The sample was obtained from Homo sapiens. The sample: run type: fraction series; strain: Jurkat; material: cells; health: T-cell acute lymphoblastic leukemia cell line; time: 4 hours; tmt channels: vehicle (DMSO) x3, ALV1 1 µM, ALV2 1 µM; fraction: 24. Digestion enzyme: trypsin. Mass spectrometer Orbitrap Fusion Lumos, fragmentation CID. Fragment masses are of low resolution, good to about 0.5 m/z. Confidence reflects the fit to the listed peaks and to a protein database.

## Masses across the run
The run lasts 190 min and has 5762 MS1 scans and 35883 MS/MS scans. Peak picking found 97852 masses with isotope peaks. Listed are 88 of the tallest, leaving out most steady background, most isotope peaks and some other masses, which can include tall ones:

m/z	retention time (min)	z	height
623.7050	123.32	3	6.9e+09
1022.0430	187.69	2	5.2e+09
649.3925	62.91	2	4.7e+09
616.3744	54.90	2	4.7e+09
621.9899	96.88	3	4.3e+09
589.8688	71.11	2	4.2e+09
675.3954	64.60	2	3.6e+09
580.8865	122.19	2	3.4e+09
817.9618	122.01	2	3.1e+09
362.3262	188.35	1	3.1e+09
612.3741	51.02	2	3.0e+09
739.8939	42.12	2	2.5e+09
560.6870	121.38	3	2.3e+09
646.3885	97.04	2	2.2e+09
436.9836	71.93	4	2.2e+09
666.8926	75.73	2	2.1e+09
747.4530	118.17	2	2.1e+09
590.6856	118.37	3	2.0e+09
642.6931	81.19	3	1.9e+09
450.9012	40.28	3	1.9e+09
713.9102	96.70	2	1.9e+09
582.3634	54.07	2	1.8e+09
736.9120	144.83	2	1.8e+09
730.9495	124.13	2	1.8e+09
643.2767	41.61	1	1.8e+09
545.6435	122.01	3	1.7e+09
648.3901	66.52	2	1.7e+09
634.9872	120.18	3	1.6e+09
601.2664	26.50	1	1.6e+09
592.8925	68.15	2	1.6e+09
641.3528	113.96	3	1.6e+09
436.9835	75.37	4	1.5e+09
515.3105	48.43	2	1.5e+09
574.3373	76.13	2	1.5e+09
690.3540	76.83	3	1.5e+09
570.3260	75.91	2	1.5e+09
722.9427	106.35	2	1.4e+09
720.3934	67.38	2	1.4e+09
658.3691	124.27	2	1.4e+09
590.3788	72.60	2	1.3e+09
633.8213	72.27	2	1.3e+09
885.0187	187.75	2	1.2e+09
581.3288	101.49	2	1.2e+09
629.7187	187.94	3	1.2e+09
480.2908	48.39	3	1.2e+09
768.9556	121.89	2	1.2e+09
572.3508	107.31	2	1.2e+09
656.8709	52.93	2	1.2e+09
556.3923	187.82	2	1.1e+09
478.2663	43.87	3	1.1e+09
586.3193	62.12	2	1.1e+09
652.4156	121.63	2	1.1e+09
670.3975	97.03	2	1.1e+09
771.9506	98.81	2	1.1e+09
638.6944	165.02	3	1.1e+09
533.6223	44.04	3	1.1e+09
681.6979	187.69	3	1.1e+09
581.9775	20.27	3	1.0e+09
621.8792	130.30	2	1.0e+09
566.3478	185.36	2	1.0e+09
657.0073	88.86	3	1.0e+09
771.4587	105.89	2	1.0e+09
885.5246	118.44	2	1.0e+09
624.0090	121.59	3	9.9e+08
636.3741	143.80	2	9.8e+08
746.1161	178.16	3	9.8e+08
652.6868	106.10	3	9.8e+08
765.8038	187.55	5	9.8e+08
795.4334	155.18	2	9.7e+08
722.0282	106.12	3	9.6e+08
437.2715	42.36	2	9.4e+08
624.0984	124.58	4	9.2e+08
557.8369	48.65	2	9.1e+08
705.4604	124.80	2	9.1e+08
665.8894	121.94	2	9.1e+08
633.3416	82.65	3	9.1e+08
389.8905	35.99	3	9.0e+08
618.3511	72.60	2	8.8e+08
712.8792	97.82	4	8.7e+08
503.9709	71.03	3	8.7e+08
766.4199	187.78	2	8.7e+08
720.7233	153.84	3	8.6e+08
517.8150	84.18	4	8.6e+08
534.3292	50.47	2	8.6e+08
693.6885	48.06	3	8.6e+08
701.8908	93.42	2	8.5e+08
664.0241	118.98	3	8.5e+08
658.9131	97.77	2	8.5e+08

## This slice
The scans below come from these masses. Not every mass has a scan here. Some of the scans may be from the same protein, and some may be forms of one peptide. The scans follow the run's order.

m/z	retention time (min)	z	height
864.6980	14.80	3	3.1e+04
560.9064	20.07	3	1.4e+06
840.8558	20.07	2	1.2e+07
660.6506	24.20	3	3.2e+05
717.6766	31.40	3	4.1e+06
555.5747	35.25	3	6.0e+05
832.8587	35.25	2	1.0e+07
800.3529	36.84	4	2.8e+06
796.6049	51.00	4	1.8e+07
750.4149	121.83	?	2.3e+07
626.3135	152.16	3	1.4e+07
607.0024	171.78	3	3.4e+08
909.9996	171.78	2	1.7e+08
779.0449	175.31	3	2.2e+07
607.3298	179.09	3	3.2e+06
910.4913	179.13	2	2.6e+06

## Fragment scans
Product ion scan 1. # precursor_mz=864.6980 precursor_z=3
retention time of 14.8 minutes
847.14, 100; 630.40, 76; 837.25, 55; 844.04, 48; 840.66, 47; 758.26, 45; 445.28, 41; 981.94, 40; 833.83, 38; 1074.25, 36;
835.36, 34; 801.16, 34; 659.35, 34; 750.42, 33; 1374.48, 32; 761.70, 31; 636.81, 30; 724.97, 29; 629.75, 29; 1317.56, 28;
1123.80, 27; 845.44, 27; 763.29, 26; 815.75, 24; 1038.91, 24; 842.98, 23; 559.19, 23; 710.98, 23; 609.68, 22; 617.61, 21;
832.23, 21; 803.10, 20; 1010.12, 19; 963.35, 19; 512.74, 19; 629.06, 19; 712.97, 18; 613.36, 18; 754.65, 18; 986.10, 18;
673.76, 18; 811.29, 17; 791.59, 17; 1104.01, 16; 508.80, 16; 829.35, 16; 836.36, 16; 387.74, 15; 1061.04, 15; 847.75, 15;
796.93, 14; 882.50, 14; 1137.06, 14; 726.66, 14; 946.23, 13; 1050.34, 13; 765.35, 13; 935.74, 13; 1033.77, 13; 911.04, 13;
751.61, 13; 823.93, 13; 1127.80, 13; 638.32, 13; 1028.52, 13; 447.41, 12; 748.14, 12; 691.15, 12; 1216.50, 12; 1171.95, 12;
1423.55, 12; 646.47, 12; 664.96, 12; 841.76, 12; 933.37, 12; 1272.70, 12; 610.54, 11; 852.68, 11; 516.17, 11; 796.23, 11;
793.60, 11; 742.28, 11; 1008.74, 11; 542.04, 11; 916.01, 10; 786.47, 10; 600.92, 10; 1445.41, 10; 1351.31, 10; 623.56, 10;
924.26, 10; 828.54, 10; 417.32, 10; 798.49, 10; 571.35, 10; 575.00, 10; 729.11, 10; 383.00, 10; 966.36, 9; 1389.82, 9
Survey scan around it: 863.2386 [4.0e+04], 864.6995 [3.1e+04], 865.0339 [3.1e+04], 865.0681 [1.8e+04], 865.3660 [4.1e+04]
Candidate peptides:
1. [TMT6plex]-AAGGGDAGDDDDAGGC[Carbamidomethyl]GDAGAGGAVNGR	90%
Source protein: B-cell lymphoma/leukemia 11B (BCL11B, Q9C0K0)
Fragment annotation:
| m/z | ion |
|---|---|
| 630.40 | y7 |
| 758.26 | y9 |
| 445.28 | y4 |
| 981.94 | b21 2+ |
| 1074.25 | b24 2+ |
| 659.35 | b13 2+ |
| 1374.48 | b14 |
| 1317.56 | b13 |
| 1038.91 | b23 2+ |
| 613.36 | y7-NH3 |
| 673.76 | y16 2+ |
| 829.35 | y10 |
| 882.50 | b18 2+ |
| 638.32 | y15 2+ |
| 516.17 | y5 |
| 786.47 | b8 |

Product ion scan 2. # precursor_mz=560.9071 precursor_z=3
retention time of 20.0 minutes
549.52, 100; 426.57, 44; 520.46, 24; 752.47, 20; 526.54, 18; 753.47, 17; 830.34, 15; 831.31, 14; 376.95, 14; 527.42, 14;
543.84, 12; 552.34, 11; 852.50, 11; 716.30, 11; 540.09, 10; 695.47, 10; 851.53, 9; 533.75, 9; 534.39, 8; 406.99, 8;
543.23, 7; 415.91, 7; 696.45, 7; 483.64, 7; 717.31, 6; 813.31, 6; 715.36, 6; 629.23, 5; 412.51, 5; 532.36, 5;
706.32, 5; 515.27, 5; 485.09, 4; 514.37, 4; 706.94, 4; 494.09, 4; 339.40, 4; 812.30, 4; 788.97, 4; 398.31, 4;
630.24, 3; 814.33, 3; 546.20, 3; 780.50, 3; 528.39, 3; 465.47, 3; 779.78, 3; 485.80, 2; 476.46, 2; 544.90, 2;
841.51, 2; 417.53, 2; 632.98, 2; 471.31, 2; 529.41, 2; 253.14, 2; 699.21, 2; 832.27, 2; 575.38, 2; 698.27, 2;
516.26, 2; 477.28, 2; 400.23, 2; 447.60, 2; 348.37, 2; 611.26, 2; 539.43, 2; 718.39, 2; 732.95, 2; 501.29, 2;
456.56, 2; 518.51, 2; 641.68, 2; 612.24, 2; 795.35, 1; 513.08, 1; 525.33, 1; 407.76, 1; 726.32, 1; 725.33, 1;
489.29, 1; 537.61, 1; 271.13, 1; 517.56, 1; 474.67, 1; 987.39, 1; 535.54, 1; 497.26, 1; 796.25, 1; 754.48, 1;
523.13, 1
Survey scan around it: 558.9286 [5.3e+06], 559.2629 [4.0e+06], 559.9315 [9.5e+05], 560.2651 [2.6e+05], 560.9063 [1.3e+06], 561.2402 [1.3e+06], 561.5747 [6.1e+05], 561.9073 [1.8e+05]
Candidate peptides:
1. [TMT6plex]-NSTYGVNSNDM[Oxidation]M[Oxidation]S	90%
Source protein: Exportin-7 (XPO7, Q9UIA9)
Fragment annotation:
| m/z | ion |
|---|---|
| 426.57 | b6 2+ |
| 752.47 | b5 |
| 830.34 | y7 |
| 376.95 | b5 2+ |
| 716.30 | y6 |
| 695.47 | b4 |
| 851.53 | b6 |
| 717.31 | y6 13C |
| 813.31 | y7-NH3 |
| 629.23 | y5 |
| 532.36 | b3 |
| 515.27 | y4 |
| 514.37 | b3-H2O |
| 812.30 | y7-H2O |
| 814.33 | y7-NH3 13C |
| 253.14 | y2 |
| 698.27 | y6-H2O |
| 516.26 | y4 13C |

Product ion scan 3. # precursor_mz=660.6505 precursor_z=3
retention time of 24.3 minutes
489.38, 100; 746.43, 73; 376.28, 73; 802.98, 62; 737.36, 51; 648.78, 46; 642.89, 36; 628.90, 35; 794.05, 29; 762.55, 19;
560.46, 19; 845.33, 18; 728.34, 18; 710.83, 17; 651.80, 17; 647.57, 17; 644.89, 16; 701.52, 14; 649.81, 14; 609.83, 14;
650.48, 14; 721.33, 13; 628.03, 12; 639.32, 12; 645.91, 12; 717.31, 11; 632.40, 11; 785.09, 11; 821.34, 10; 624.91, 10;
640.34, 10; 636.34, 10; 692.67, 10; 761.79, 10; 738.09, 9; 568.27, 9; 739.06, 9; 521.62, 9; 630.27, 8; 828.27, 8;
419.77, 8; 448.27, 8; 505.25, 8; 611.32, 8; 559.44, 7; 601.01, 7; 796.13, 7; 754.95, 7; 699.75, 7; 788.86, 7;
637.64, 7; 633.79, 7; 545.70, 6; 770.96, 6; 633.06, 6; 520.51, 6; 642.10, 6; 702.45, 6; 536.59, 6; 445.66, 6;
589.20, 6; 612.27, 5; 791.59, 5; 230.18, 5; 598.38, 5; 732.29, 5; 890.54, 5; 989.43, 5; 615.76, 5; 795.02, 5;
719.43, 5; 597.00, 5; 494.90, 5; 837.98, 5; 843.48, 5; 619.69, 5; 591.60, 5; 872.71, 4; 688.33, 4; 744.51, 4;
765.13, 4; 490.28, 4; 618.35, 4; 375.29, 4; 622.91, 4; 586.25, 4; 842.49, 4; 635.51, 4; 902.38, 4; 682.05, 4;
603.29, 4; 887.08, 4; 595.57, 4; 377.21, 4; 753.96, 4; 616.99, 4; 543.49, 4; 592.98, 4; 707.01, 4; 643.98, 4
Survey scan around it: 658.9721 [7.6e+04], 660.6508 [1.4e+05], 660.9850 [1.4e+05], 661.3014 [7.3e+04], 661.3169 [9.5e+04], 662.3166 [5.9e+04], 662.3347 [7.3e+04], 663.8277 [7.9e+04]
Candidate peptides:
1. SHM[Oxidation]MDVQGSTQDSAIK[TMT6plex]	55%
2. SHMM[Oxidation]DVQGSTQDSAIK[TMT6plex]	45%
Source protein: Protein disulfide-isomerase A4 (PDIA4, P13667)
Fragment annotation, assuming the first:
| m/z | ion |
|---|---|
| 489.38 | y2 |
| 746.43 | b14 2+ |
| 376.28 | y1 |
| 802.98 | b15 2+ |
| 737.36 | b14-H2O 2+ |
| 794.05 | b15-H2O 2+ |
| 762.55 | y5 |
| 560.46 | y3 |
| 845.33 | b7 |
| 710.83 | b13 2+ |
| 647.57 | y4 |
| 609.83 | b11 2+ |
| 717.31 | b6 |
| 632.40 | y10 2+ |
| 568.27 | y9 2+ |
| 890.54 | y6 |
| 989.43 | b9 |
| 744.51 | y5-H2O |
| 490.28 | y2 13C |
| 902.38 | b8 |
| 377.21 | y1 13C |

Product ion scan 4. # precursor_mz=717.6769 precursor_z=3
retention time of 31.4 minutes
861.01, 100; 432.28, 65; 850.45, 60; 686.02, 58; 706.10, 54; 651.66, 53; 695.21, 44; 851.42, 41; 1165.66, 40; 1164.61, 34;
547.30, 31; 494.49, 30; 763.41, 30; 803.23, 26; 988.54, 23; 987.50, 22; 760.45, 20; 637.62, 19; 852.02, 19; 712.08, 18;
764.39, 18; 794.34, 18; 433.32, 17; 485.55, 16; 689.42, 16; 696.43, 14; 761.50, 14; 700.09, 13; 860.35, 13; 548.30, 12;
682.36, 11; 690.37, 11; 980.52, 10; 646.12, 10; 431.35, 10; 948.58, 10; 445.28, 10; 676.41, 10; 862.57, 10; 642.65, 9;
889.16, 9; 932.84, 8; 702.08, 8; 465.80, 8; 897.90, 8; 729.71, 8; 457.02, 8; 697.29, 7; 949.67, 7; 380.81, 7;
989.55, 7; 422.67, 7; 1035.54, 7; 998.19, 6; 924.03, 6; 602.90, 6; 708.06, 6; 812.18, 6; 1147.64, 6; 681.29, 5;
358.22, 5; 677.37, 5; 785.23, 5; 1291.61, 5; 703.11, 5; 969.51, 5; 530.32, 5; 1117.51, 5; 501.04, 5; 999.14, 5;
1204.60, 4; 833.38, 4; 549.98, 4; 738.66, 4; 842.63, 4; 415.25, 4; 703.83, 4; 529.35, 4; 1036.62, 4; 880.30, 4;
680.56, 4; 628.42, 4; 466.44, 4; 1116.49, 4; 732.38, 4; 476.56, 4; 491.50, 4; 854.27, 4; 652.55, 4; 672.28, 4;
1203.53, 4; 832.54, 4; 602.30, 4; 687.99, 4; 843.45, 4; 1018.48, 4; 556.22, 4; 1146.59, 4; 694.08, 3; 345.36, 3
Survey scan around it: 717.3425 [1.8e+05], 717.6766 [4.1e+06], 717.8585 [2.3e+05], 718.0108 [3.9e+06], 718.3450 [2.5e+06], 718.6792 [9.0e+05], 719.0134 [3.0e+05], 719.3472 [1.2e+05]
Candidate peptides:
1. [TMT6plex]-QSPFATSSEHSSEN[Deamidated]GSLR	99%
Source protein: B-cell lymphoma/leukemia 11B (BCL11B, Q9C0K0)
Fragment annotation:
| m/z | ion |
|---|---|
| 432.28 | y4 |
| 850.45 | y8 |
| 686.02 | b11-H2O 2+ |
| 651.66 | b10 2+ |
| 695.21 | b11 2+ |
| 851.42 | y8 13C |
| 1164.61 | b9 |
| 547.30 | y5 |
| 494.49 | y9 2+ |
| 763.41 | y7 |
| 803.23 | b13 2+ |
| 987.50 | y9 |
| 760.45 | b5 |
| 712.08 | prec-H2O 3+ |
| 764.39 | y7 13C |
| 433.32 | y4 13C |
| 689.42 | b4 |
| 860.35 | b14 2+ |
| 548.30 | y5 13C |
| 646.12 | y12 2+ |
| 948.58 | b7 |
| 445.28 | b2 |
| 676.41 | y6 |
| 889.16 | b15 2+ |
| 932.84 | b16 2+ |
| 897.90 | y17 2+ |
| 949.67 | b7 13C |
| 1035.54 | b8 |
| 677.37 | y6 13C |
| 969.51 | y9-H2O |
| 530.32 | y5-NH3 |
| 415.25 | y4-NH3 |
| 529.35 | y5-H2O |
| 1036.62 | b8 13C |
| 1116.49 | y10 |
| 1203.53 | y11 |
| 602.30 | y11 2+ |
| 1146.59 | b9-H2O |

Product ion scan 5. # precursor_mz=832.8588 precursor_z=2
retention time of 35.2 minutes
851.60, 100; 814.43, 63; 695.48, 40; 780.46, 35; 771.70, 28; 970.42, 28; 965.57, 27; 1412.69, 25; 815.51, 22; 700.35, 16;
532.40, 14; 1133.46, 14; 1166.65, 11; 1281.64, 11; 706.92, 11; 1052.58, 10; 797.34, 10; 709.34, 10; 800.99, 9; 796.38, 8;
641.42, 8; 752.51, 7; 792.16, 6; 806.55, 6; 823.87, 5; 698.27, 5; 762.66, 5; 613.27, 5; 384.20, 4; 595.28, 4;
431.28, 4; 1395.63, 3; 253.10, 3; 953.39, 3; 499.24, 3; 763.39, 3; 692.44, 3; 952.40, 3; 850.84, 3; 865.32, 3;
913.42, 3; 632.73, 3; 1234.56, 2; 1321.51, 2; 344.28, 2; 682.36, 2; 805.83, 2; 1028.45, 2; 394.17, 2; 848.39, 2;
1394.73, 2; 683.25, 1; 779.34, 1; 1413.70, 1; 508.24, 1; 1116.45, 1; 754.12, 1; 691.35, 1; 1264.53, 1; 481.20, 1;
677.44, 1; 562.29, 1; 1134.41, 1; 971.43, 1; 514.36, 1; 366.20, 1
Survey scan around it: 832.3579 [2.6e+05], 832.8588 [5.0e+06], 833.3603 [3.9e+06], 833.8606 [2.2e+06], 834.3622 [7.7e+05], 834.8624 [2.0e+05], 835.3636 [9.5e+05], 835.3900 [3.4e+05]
Relative to scan 2, the neutral mass is about 16.00 Da lighter. Recurring here: that scan's b3, b4, b5, b6 and y2. Shifted by that mass: that scan's y4 to 499.24, y5 to 613.27, y6 to 700.35, y7 to 814.43.
Candidate peptides:
1. [TMT6plex]-NSTYGVNSNDMM[Oxidation]S	99%
Source protein: Exportin-7 (XPO7, Q9UIA9)
Fragment annotation:
| m/z | ion |
|---|---|
| 851.60 | b6 |
| 814.43 | y7 |
| 695.48 | b4 |
| 970.42 | y9 |
| 965.57 | b7 |
| 1412.69 | b11 |
| 815.51 | y7 13C |
| 700.35 | y6 |
| 532.40 | b3 |
| 1133.46 | y10 |
| 1166.65 | b9 |
| 1281.64 | b10 |
| 1052.58 | b8 |
| 797.34 | y7-NH3 |
| 796.38 | y7-H2O |
| 752.51 | b5 |
| 823.87 | prec-H2O 2+ |
| 613.27 | y5 |
| 384.20 | y3 |
| 595.28 | y5-H2O |
| 431.28 | b2 |
| 1395.63 | b11-NH3 |
| 253.10 | y2 |
| 953.39 | y9-NH3 |
| 499.24 | y4 |
| 952.40 | y9-H2O |
| 913.42 | y8 |
| 1234.56 | y11 |
| 1321.51 | y12 |
| 344.28 | b1 |
| 1394.73 | b11-H2O |
| 1413.70 | b11 13C |
| 677.44 | b4-H2O |
| 1134.41 | y10 13C |
| 971.43 | y9 13C |
| 514.36 | b3-H2O |

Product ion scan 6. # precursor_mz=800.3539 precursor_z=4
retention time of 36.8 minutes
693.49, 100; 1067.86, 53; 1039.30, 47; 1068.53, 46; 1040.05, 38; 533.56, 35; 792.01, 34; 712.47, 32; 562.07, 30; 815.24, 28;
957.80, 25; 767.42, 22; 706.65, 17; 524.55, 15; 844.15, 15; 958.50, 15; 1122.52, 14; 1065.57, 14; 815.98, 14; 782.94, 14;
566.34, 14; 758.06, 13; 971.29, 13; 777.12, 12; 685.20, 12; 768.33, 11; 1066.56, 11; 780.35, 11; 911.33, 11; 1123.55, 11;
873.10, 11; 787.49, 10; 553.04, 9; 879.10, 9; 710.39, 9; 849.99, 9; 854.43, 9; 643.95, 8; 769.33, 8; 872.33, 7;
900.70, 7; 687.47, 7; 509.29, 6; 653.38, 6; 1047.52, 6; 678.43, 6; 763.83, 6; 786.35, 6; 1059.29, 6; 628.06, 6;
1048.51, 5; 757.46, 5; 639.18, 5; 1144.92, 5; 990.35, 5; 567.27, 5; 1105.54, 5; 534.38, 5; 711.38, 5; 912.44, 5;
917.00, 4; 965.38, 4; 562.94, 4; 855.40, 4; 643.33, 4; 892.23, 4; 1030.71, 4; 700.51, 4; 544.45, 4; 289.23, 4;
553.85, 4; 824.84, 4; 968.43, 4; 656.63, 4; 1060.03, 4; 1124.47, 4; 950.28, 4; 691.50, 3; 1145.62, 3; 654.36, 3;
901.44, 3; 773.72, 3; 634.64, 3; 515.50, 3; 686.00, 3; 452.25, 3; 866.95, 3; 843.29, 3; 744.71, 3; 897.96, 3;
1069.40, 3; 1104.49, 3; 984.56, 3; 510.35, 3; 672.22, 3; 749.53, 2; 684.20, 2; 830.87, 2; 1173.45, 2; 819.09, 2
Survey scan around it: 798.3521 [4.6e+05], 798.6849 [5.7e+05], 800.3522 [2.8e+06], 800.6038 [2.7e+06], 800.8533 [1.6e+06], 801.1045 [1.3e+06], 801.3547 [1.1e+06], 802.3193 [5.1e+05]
Candidate peptides:
1. [TMT6plex]-SGN[Deamidated]FGGSRNM[Oxidation]GGPYGGGNYGPGGSGGSGGYGGR	55%
2. [TMT6plex]-SGNFGGSRN[Deamidated]M[Oxidation]GGPYGGGNYGPGGSGGSGGYGGR	30%
3. something else	15%
Source protein: Heterogeneous nuclear ribonucleoproteins A2/B1 (HNRNPA2B1, P22626)
Fragment annotation, assuming the first:
| m/z | ion |
|---|---|
| 693.49 | b5 |
| 1067.86 | b20 2+ |
| 1039.30 | b19 2+ |
| 533.56 | y13 2+ |
| 562.07 | y14 2+ |
| 815.24 | b14 2+ |
| 957.80 | b18 2+ |
| 767.42 | y9 |
| 1122.52 | y14 |
| 1065.57 | y13 |
| 566.34 | y6 |
| 777.12 | y19-H2O 2+ |
| 685.20 | b12 2+ |
| 768.33 | y9 13C |
| 1066.56 | y13 13C |
| 911.33 | y11 |
| 1123.55 | y14 13C |
| 710.39 | y8 |
| 854.43 | y10 |
| 509.29 | y5 |
| 653.38 | y7 |
| 1047.52 | y13-H2O |
| 757.46 | y18 2+ |
| 567.27 | y6 13C |
| 1105.54 | y14-NH3 |
| 711.38 | y8 13C |
| 912.44 | y11 13C |
| 855.40 | y10 13C |
| 700.51 | y16 2+ |
| 968.43 | y12 |
| 654.36 | y7 13C |
| 452.25 | y4 |
| 510.35 | y5 13C |

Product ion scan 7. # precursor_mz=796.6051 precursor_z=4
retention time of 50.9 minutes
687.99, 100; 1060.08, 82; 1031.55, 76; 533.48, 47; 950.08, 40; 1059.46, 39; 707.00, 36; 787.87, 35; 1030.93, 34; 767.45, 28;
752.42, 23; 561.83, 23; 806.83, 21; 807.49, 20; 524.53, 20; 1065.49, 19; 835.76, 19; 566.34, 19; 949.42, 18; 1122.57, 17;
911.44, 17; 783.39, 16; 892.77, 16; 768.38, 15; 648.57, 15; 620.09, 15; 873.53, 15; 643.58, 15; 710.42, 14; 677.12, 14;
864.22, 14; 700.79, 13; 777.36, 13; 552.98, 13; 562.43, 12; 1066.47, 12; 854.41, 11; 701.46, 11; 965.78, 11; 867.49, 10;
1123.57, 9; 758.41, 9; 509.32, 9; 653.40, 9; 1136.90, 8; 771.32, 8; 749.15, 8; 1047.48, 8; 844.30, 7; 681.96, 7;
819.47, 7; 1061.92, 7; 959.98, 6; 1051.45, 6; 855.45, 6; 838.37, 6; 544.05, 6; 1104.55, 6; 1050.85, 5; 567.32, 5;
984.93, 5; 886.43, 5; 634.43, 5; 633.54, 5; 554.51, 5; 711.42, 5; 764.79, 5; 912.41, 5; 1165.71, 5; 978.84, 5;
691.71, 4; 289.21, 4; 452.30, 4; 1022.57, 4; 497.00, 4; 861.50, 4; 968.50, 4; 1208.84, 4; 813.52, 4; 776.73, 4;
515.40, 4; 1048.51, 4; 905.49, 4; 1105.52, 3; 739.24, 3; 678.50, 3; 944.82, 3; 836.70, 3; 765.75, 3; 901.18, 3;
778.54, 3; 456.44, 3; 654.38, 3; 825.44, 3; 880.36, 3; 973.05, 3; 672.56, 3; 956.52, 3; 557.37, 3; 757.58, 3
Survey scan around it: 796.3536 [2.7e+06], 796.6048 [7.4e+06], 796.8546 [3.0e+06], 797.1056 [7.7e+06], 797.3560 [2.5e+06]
Candidate peptides:
1. [TMT6plex]-SGN[Deamidated]FGGSRNMGGPYGGGNYGPGGSGGSGGYGGR picked at isotope +1	55%
2. [TMT6plex]-SGNFGGSRN[Deamidated]MGGPYGGGNYGPGGSGGSGGYGGR picked at isotope +1	30%
Source protein: Heterogeneous nuclear ribonucleoproteins A2/B1 (HNRNPA2B1, P22626)
Fragment annotation, assuming the first:
| m/z | ion |
|---|---|
| 533.48 | y13 2+ |
| 1059.46 | b20 2+ |
| 1030.93 | b19 2+ |
| 767.45 | y9 |
| 561.83 | y14 2+ |
| 806.83 | b14 2+ |
| 1065.49 | y13 |
| 566.34 | y6 |
| 949.42 | b18 2+ |
| 1122.57 | y14 |
| 911.44 | y11 |
| 768.38 | y9 13C |
| 648.57 | b11 2+ |
| 620.09 | b10 2+ |
| 643.58 | y15 2+ |
| 710.42 | y8 |
| 677.12 | b12 2+ |
| 864.22 | b16 2+ |
| 700.79 | y16 2+ |
| 1066.47 | y13 13C |
| 854.41 | y10 |
| 867.49 | y20 2+ |
| 1123.57 | y14 13C |
| 509.32 | y5 |
| 653.40 | y7 |
| 1047.48 | y13-H2O |
| 819.47 | b7-H2O |
| 855.45 | y10 13C |
| 1104.55 | y14-H2O |
| 567.32 | y6 13C |
| 711.42 | y8 13C |
| 912.41 | y11 13C |
| 289.21 | y3 |
| 452.30 | y4 |
| 968.50 | y12 |
| 654.38 | y7 13C |
| 973.05 | y23 2+ |

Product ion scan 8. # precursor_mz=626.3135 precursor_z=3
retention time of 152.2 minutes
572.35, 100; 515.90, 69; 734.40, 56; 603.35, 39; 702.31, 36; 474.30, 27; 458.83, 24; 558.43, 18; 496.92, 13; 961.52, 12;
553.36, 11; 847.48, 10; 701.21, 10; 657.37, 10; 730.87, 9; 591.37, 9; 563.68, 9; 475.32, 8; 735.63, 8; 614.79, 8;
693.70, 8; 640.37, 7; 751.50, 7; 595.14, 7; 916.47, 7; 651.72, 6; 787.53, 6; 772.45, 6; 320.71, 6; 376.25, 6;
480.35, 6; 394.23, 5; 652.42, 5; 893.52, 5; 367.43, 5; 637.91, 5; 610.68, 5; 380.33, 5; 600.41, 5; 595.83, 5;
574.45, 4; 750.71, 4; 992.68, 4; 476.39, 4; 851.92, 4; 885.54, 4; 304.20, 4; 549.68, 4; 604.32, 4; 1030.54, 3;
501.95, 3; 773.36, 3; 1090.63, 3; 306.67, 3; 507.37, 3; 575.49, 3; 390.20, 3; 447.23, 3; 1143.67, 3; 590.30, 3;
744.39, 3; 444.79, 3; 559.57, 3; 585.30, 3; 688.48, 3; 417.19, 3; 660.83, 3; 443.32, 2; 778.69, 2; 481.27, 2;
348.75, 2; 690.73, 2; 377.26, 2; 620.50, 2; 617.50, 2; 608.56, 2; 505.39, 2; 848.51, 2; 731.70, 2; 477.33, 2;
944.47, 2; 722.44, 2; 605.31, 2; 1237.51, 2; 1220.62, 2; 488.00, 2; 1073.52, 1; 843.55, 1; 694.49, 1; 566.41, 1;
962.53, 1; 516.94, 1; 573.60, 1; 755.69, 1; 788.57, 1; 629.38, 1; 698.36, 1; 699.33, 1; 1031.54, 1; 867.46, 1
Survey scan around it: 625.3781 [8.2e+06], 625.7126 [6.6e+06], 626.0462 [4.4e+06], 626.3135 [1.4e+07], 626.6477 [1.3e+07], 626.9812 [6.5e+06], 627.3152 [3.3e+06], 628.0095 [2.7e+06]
Candidate peptides:
1. [TMT6plex]-HLC[Carbamidomethyl]FENLMEGIER	99%
Source protein: Exportin-7 (XPO7, Q9UIA9)
Fragment annotation:
| m/z | ion |
|---|---|
| 572.35 | b7 2+ |
| 515.90 | b6 2+ |
| 734.40 | y6 |
| 603.35 | y5 |
| 702.31 | b9 2+ |
| 474.30 | y4 |
| 458.83 | b5 2+ |
| 961.52 | y8 |
| 847.48 | y7 |
| 730.87 | b10 2+ |
| 563.68 | b7-H2O 2+ or b7-NH3 2+ |
| 475.32 | y4 13C |
| 640.37 | b3 |
| 916.47 | b5 |
| 480.35 | b2 |
| 637.91 | b8 2+ |
| 851.92 | b12 2+ |
| 304.20 | y2 |
| 604.32 | y5 13C |
| 1030.54 | b6 |
| 1090.63 | y9 |
| 1143.67 | b7 |
| 585.30 | y5-H2O |
| 417.19 | y3 |
| 848.51 | y7 13C |
| 962.53 | y8 13C |
| 1031.54 | b6 13C |

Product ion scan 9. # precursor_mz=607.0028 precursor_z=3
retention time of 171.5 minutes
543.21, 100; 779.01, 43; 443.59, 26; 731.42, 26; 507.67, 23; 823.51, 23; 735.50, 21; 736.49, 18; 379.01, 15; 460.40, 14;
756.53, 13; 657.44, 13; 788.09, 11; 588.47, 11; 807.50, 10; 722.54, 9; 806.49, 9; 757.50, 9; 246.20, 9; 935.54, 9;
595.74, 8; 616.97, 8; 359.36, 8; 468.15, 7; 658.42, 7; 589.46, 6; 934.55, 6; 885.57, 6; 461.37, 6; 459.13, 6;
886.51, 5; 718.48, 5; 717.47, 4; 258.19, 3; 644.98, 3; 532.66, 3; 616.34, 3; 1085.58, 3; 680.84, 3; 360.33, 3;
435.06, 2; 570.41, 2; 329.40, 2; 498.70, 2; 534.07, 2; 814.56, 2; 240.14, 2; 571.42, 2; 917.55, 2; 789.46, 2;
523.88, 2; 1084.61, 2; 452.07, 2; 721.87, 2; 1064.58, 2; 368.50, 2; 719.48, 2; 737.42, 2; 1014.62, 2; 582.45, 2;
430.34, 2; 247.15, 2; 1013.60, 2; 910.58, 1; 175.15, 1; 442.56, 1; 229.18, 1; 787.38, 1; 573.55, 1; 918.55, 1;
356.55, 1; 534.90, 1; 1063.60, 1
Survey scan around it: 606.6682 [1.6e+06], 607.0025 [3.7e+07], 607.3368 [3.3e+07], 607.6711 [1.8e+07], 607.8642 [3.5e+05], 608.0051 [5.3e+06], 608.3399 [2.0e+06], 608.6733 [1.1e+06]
Candidate peptides:
1. [TMT6plex]-EAINVEQAFQTIAR	99%
Source protein: Ras-related protein Rab-7a (RAB7A, P51149)
Fragment annotation:
| m/z | ion |
|---|---|
| 543.21 | b8 2+ |
| 507.67 | b7 2+ |
| 735.50 | y6 |
| 379.01 | b5 2+ |
| 460.40 | y4 |
| 756.53 | b5 |
| 657.44 | b4 |
| 588.47 | y5 |
| 806.49 | y7 |
| 246.20 | y2 |
| 658.42 | b4 13C |
| 934.55 | y8 |
| 885.57 | b6 |
| 461.37 | y4 13C |
| 718.48 | y6-NH3 |
| 717.47 | y6-H2O |
| 616.34 | b9 2+ |
| 570.41 | y5-H2O |
| 719.48 | y6-NH3 13C |
| 1013.60 | b7 |
| 1063.60 | y9 |

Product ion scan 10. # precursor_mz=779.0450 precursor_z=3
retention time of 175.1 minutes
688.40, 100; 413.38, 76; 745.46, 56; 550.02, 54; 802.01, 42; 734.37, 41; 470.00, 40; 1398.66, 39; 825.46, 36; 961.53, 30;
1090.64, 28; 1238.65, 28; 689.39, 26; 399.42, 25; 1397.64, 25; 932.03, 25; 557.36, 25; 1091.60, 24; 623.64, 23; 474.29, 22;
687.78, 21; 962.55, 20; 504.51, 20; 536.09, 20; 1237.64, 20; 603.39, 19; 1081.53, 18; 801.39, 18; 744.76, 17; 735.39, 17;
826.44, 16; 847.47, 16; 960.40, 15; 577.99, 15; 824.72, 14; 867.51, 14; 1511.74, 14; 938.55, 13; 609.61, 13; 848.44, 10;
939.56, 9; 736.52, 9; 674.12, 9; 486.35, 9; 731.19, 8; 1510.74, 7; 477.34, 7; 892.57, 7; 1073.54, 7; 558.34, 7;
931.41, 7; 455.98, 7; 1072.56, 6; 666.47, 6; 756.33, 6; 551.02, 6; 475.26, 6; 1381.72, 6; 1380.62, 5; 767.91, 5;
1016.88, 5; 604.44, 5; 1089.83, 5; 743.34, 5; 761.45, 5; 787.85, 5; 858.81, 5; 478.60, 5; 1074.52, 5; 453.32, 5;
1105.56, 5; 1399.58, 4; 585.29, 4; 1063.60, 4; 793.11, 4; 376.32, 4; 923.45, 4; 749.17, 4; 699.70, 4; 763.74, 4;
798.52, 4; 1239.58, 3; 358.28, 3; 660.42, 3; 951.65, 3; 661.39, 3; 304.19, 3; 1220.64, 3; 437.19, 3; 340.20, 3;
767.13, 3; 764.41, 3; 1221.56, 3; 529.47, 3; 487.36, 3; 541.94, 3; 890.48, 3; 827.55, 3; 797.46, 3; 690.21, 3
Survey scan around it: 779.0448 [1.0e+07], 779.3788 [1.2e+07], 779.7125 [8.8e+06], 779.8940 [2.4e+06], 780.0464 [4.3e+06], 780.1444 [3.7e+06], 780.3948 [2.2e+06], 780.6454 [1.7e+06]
Relative to scan 8, the neutral mass is about 458.19 Da heavier. The peaks in common include scan 8's y2, y4, y5, y6, y7, y8 and y9. Shifted by that mass, divided by the ion's charge: that scan's b2 to 938.55 (b6 here), b5 2+ to 687.78 (b9 2+ here), b6 2+ to 744.76 (b10 2+ here), b7 2+ to 801.39 (b11 2+ here), b9 2+ to 931.41 (b13 2+ here).
Candidate peptides:
1. [TMT6plex]-QQAMHLC[Carbamidomethyl]FENLMEGIER	99%
Source protein: Exportin-7 (XPO7, Q9UIA9)
Fragment annotation:
| m/z | ion |
|---|---|
| 688.40 | b4 |
| 413.38 | b5 2+ |
| 550.02 | b7 2+ or y13 3+ |
| 734.37 | y6 |
| 470.00 | b6 2+ |
| 825.46 | b5 |
| 961.53 | y8 |
| 1090.64 | y9 |
| 689.39 | b4 13C |
| 1397.64 | y11 |
| 557.36 | b3 |
| 1091.60 | y9 13C |
| 623.64 | b8 2+ |
| 474.29 | y4 |
| 687.78 | b9 2+ |
| 962.55 | y8 13C |
| 1237.64 | y10 |
| 603.39 | y5 |
| 801.39 | b11 2+ |
| 744.76 | b10 2+ |
| 735.39 | y6 13C |
| 826.44 | b5 13C |
| 847.47 | y7 |
| 960.40 | b14 2+ |
| 824.72 | y13 2+ |
| 938.55 | b6 |
| 848.44 | y7 13C |
| 939.56 | b6 13C |
| 486.35 | b2 |
| 1510.74 | y12 |
| 1073.54 | y9-NH3 |
| 558.34 | b3 13C |
| 931.41 | b13 2+ |
| 475.26 | y4 13C |
| 1381.72 | y11-NH3 13C |
| 1380.62 | y11-NH3 |
| 604.44 | y5 13C |
| 1074.52 | y9-NH3 13C |
| 585.29 | y5-H2O |
| 358.28 | b1 |
| 304.19 | y2 |
| 1220.64 | y10-NH3 |
| 1221.56 | y10-NH3 13C |
| 487.36 | b2 13C |
| 797.46 | a5 |

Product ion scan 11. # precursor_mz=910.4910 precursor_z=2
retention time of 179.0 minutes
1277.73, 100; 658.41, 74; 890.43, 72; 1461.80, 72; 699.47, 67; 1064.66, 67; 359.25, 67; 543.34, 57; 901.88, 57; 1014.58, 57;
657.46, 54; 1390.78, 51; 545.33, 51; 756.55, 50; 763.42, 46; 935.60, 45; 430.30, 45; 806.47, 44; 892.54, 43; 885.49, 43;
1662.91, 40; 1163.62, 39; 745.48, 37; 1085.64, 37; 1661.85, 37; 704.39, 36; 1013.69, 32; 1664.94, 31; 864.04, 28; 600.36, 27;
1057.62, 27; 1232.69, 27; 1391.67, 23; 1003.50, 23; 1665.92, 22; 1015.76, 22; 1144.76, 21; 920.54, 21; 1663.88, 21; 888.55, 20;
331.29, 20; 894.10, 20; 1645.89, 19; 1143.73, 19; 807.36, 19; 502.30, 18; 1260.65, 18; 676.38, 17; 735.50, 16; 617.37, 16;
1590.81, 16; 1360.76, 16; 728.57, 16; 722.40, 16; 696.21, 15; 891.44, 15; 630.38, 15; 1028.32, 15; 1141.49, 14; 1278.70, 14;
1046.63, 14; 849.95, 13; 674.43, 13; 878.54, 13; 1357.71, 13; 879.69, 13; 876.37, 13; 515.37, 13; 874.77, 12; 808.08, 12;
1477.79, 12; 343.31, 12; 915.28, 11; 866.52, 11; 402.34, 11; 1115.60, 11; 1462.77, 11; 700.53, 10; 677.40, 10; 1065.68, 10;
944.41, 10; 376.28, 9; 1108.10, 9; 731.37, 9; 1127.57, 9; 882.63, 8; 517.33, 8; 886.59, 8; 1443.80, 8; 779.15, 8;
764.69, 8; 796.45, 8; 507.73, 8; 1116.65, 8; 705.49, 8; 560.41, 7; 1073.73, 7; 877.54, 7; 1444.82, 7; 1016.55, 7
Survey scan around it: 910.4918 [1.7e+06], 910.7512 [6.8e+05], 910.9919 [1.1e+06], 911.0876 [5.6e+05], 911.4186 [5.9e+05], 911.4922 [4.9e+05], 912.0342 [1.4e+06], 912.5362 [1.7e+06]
Relative to scan 9, the neutral mass is about 0.98 Da heavier. Shared peaks include scan 9's b4, b5, b6, y6 and y7.
Candidate peptides:
1. [TMT6plex]-EAINVEQ[Deamidated]AFQTIAR	99%
Source protein: Ras-related protein Rab-7a (RAB7A, P51149)
Fragment annotation:
| m/z | ion |
|---|---|
| 1277.73 | y11 |
| 1461.80 | y13 |
| 1064.66 | y9 |
| 359.25 | y3 or b1 |
| 543.34 | b3 |
| 901.88 | prec-H2O 2+ |
| 1014.58 | b7 |
| 657.46 | b4 |
| 1390.78 | y12 |
| 756.55 | b5 |
| 935.60 | y8 |
| 430.30 | b2 |
| 806.47 | y7 |
| 885.49 | b6 |
| 1163.62 | y10 |
| 1085.64 | b8 |
| 1057.62 | a8 |
| 1232.69 | b9 |
| 1391.67 | y12 13C |
| 1015.76 | b7 13C |
| 331.29 | a1 |
| 1645.89 | b13 |
| 807.36 | y7 13C |
| 1260.65 | y11-NH3 |
| 735.50 | y6 |
| 1360.76 | b10 |
| 728.57 | a5 |
| 696.21 | y12 2+ |
| 1278.70 | y11 13C |
| 515.37 | a3 |
| 402.34 | a2 |
| 1462.77 | y13 13C |
| 1065.68 | y9 13C |
| 886.59 | b6 13C |

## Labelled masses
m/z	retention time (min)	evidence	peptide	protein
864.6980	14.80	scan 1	[TMT6plex]-AAGGGDAGDDDDAGGC[Carbamidomethyl]GDAGAGGAVNGR	BCL11B
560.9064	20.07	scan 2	[TMT6plex]-NSTYGVNSNDM[Oxidation]M[Oxidation]S	XPO7
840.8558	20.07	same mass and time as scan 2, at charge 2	[TMT6plex]-NSTYGVNSNDM[Oxidation]M[Oxidation]S	XPO7
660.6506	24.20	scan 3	SHM[Oxidation]MDVQGSTQDSAIK[TMT6plex] (site uncertain)	PDIA4
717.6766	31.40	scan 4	[TMT6plex]-QSPFATSSEHSSEN[Deamidated]GSLR	BCL11B
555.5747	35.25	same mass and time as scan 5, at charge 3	[TMT6plex]-NSTYGVNSNDMM[Oxidation]S	XPO7
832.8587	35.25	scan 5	[TMT6plex]-NSTYGVNSNDMM[Oxidation]S	XPO7
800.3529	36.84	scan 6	[TMT6plex]-SGN[Deamidated]FGGSRNM[Oxidation]GGPYGGGNYGPGGSGGSGGYGGR (site uncertain)	HNRNPA2B1
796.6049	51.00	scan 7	[TMT6plex]-SGN[Deamidated]FGGSRNMGGPYGGGNYGPGGSGGSGGYGGR picked at isotope +1 (uncertain)	HNRNPA2B1
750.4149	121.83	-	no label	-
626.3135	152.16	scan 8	[TMT6plex]-HLC[Carbamidomethyl]FENLMEGIER	XPO7
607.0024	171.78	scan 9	[TMT6plex]-EAINVEQAFQTIAR	RAB7A
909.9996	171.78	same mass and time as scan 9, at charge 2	[TMT6plex]-EAINVEQAFQTIAR	RAB7A
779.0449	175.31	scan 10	[TMT6plex]-QQAMHLC[Carbamidomethyl]FENLMEGIER	XPO7
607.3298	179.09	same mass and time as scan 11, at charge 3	[TMT6plex]-EAINVEQ[Deamidated]AFQTIAR	RAB7A
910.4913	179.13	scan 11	[TMT6plex]-EAINVEQ[Deamidated]AFQTIAR	RAB7A

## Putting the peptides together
- Scans 1 and 4: 2 peptides of B-cell lymphoma/leukemia 11B (BCL11B, Q9C0K0). These scans cover residues 627-654 and 734-751 of its 894 residues.
- Scans 2, 5, 8 and 10: 3 peptides of Exportin-7 (XPO7, Q9UIA9). These scans cover residues 1032-1048 and 1075-1087 of its 1087 residues.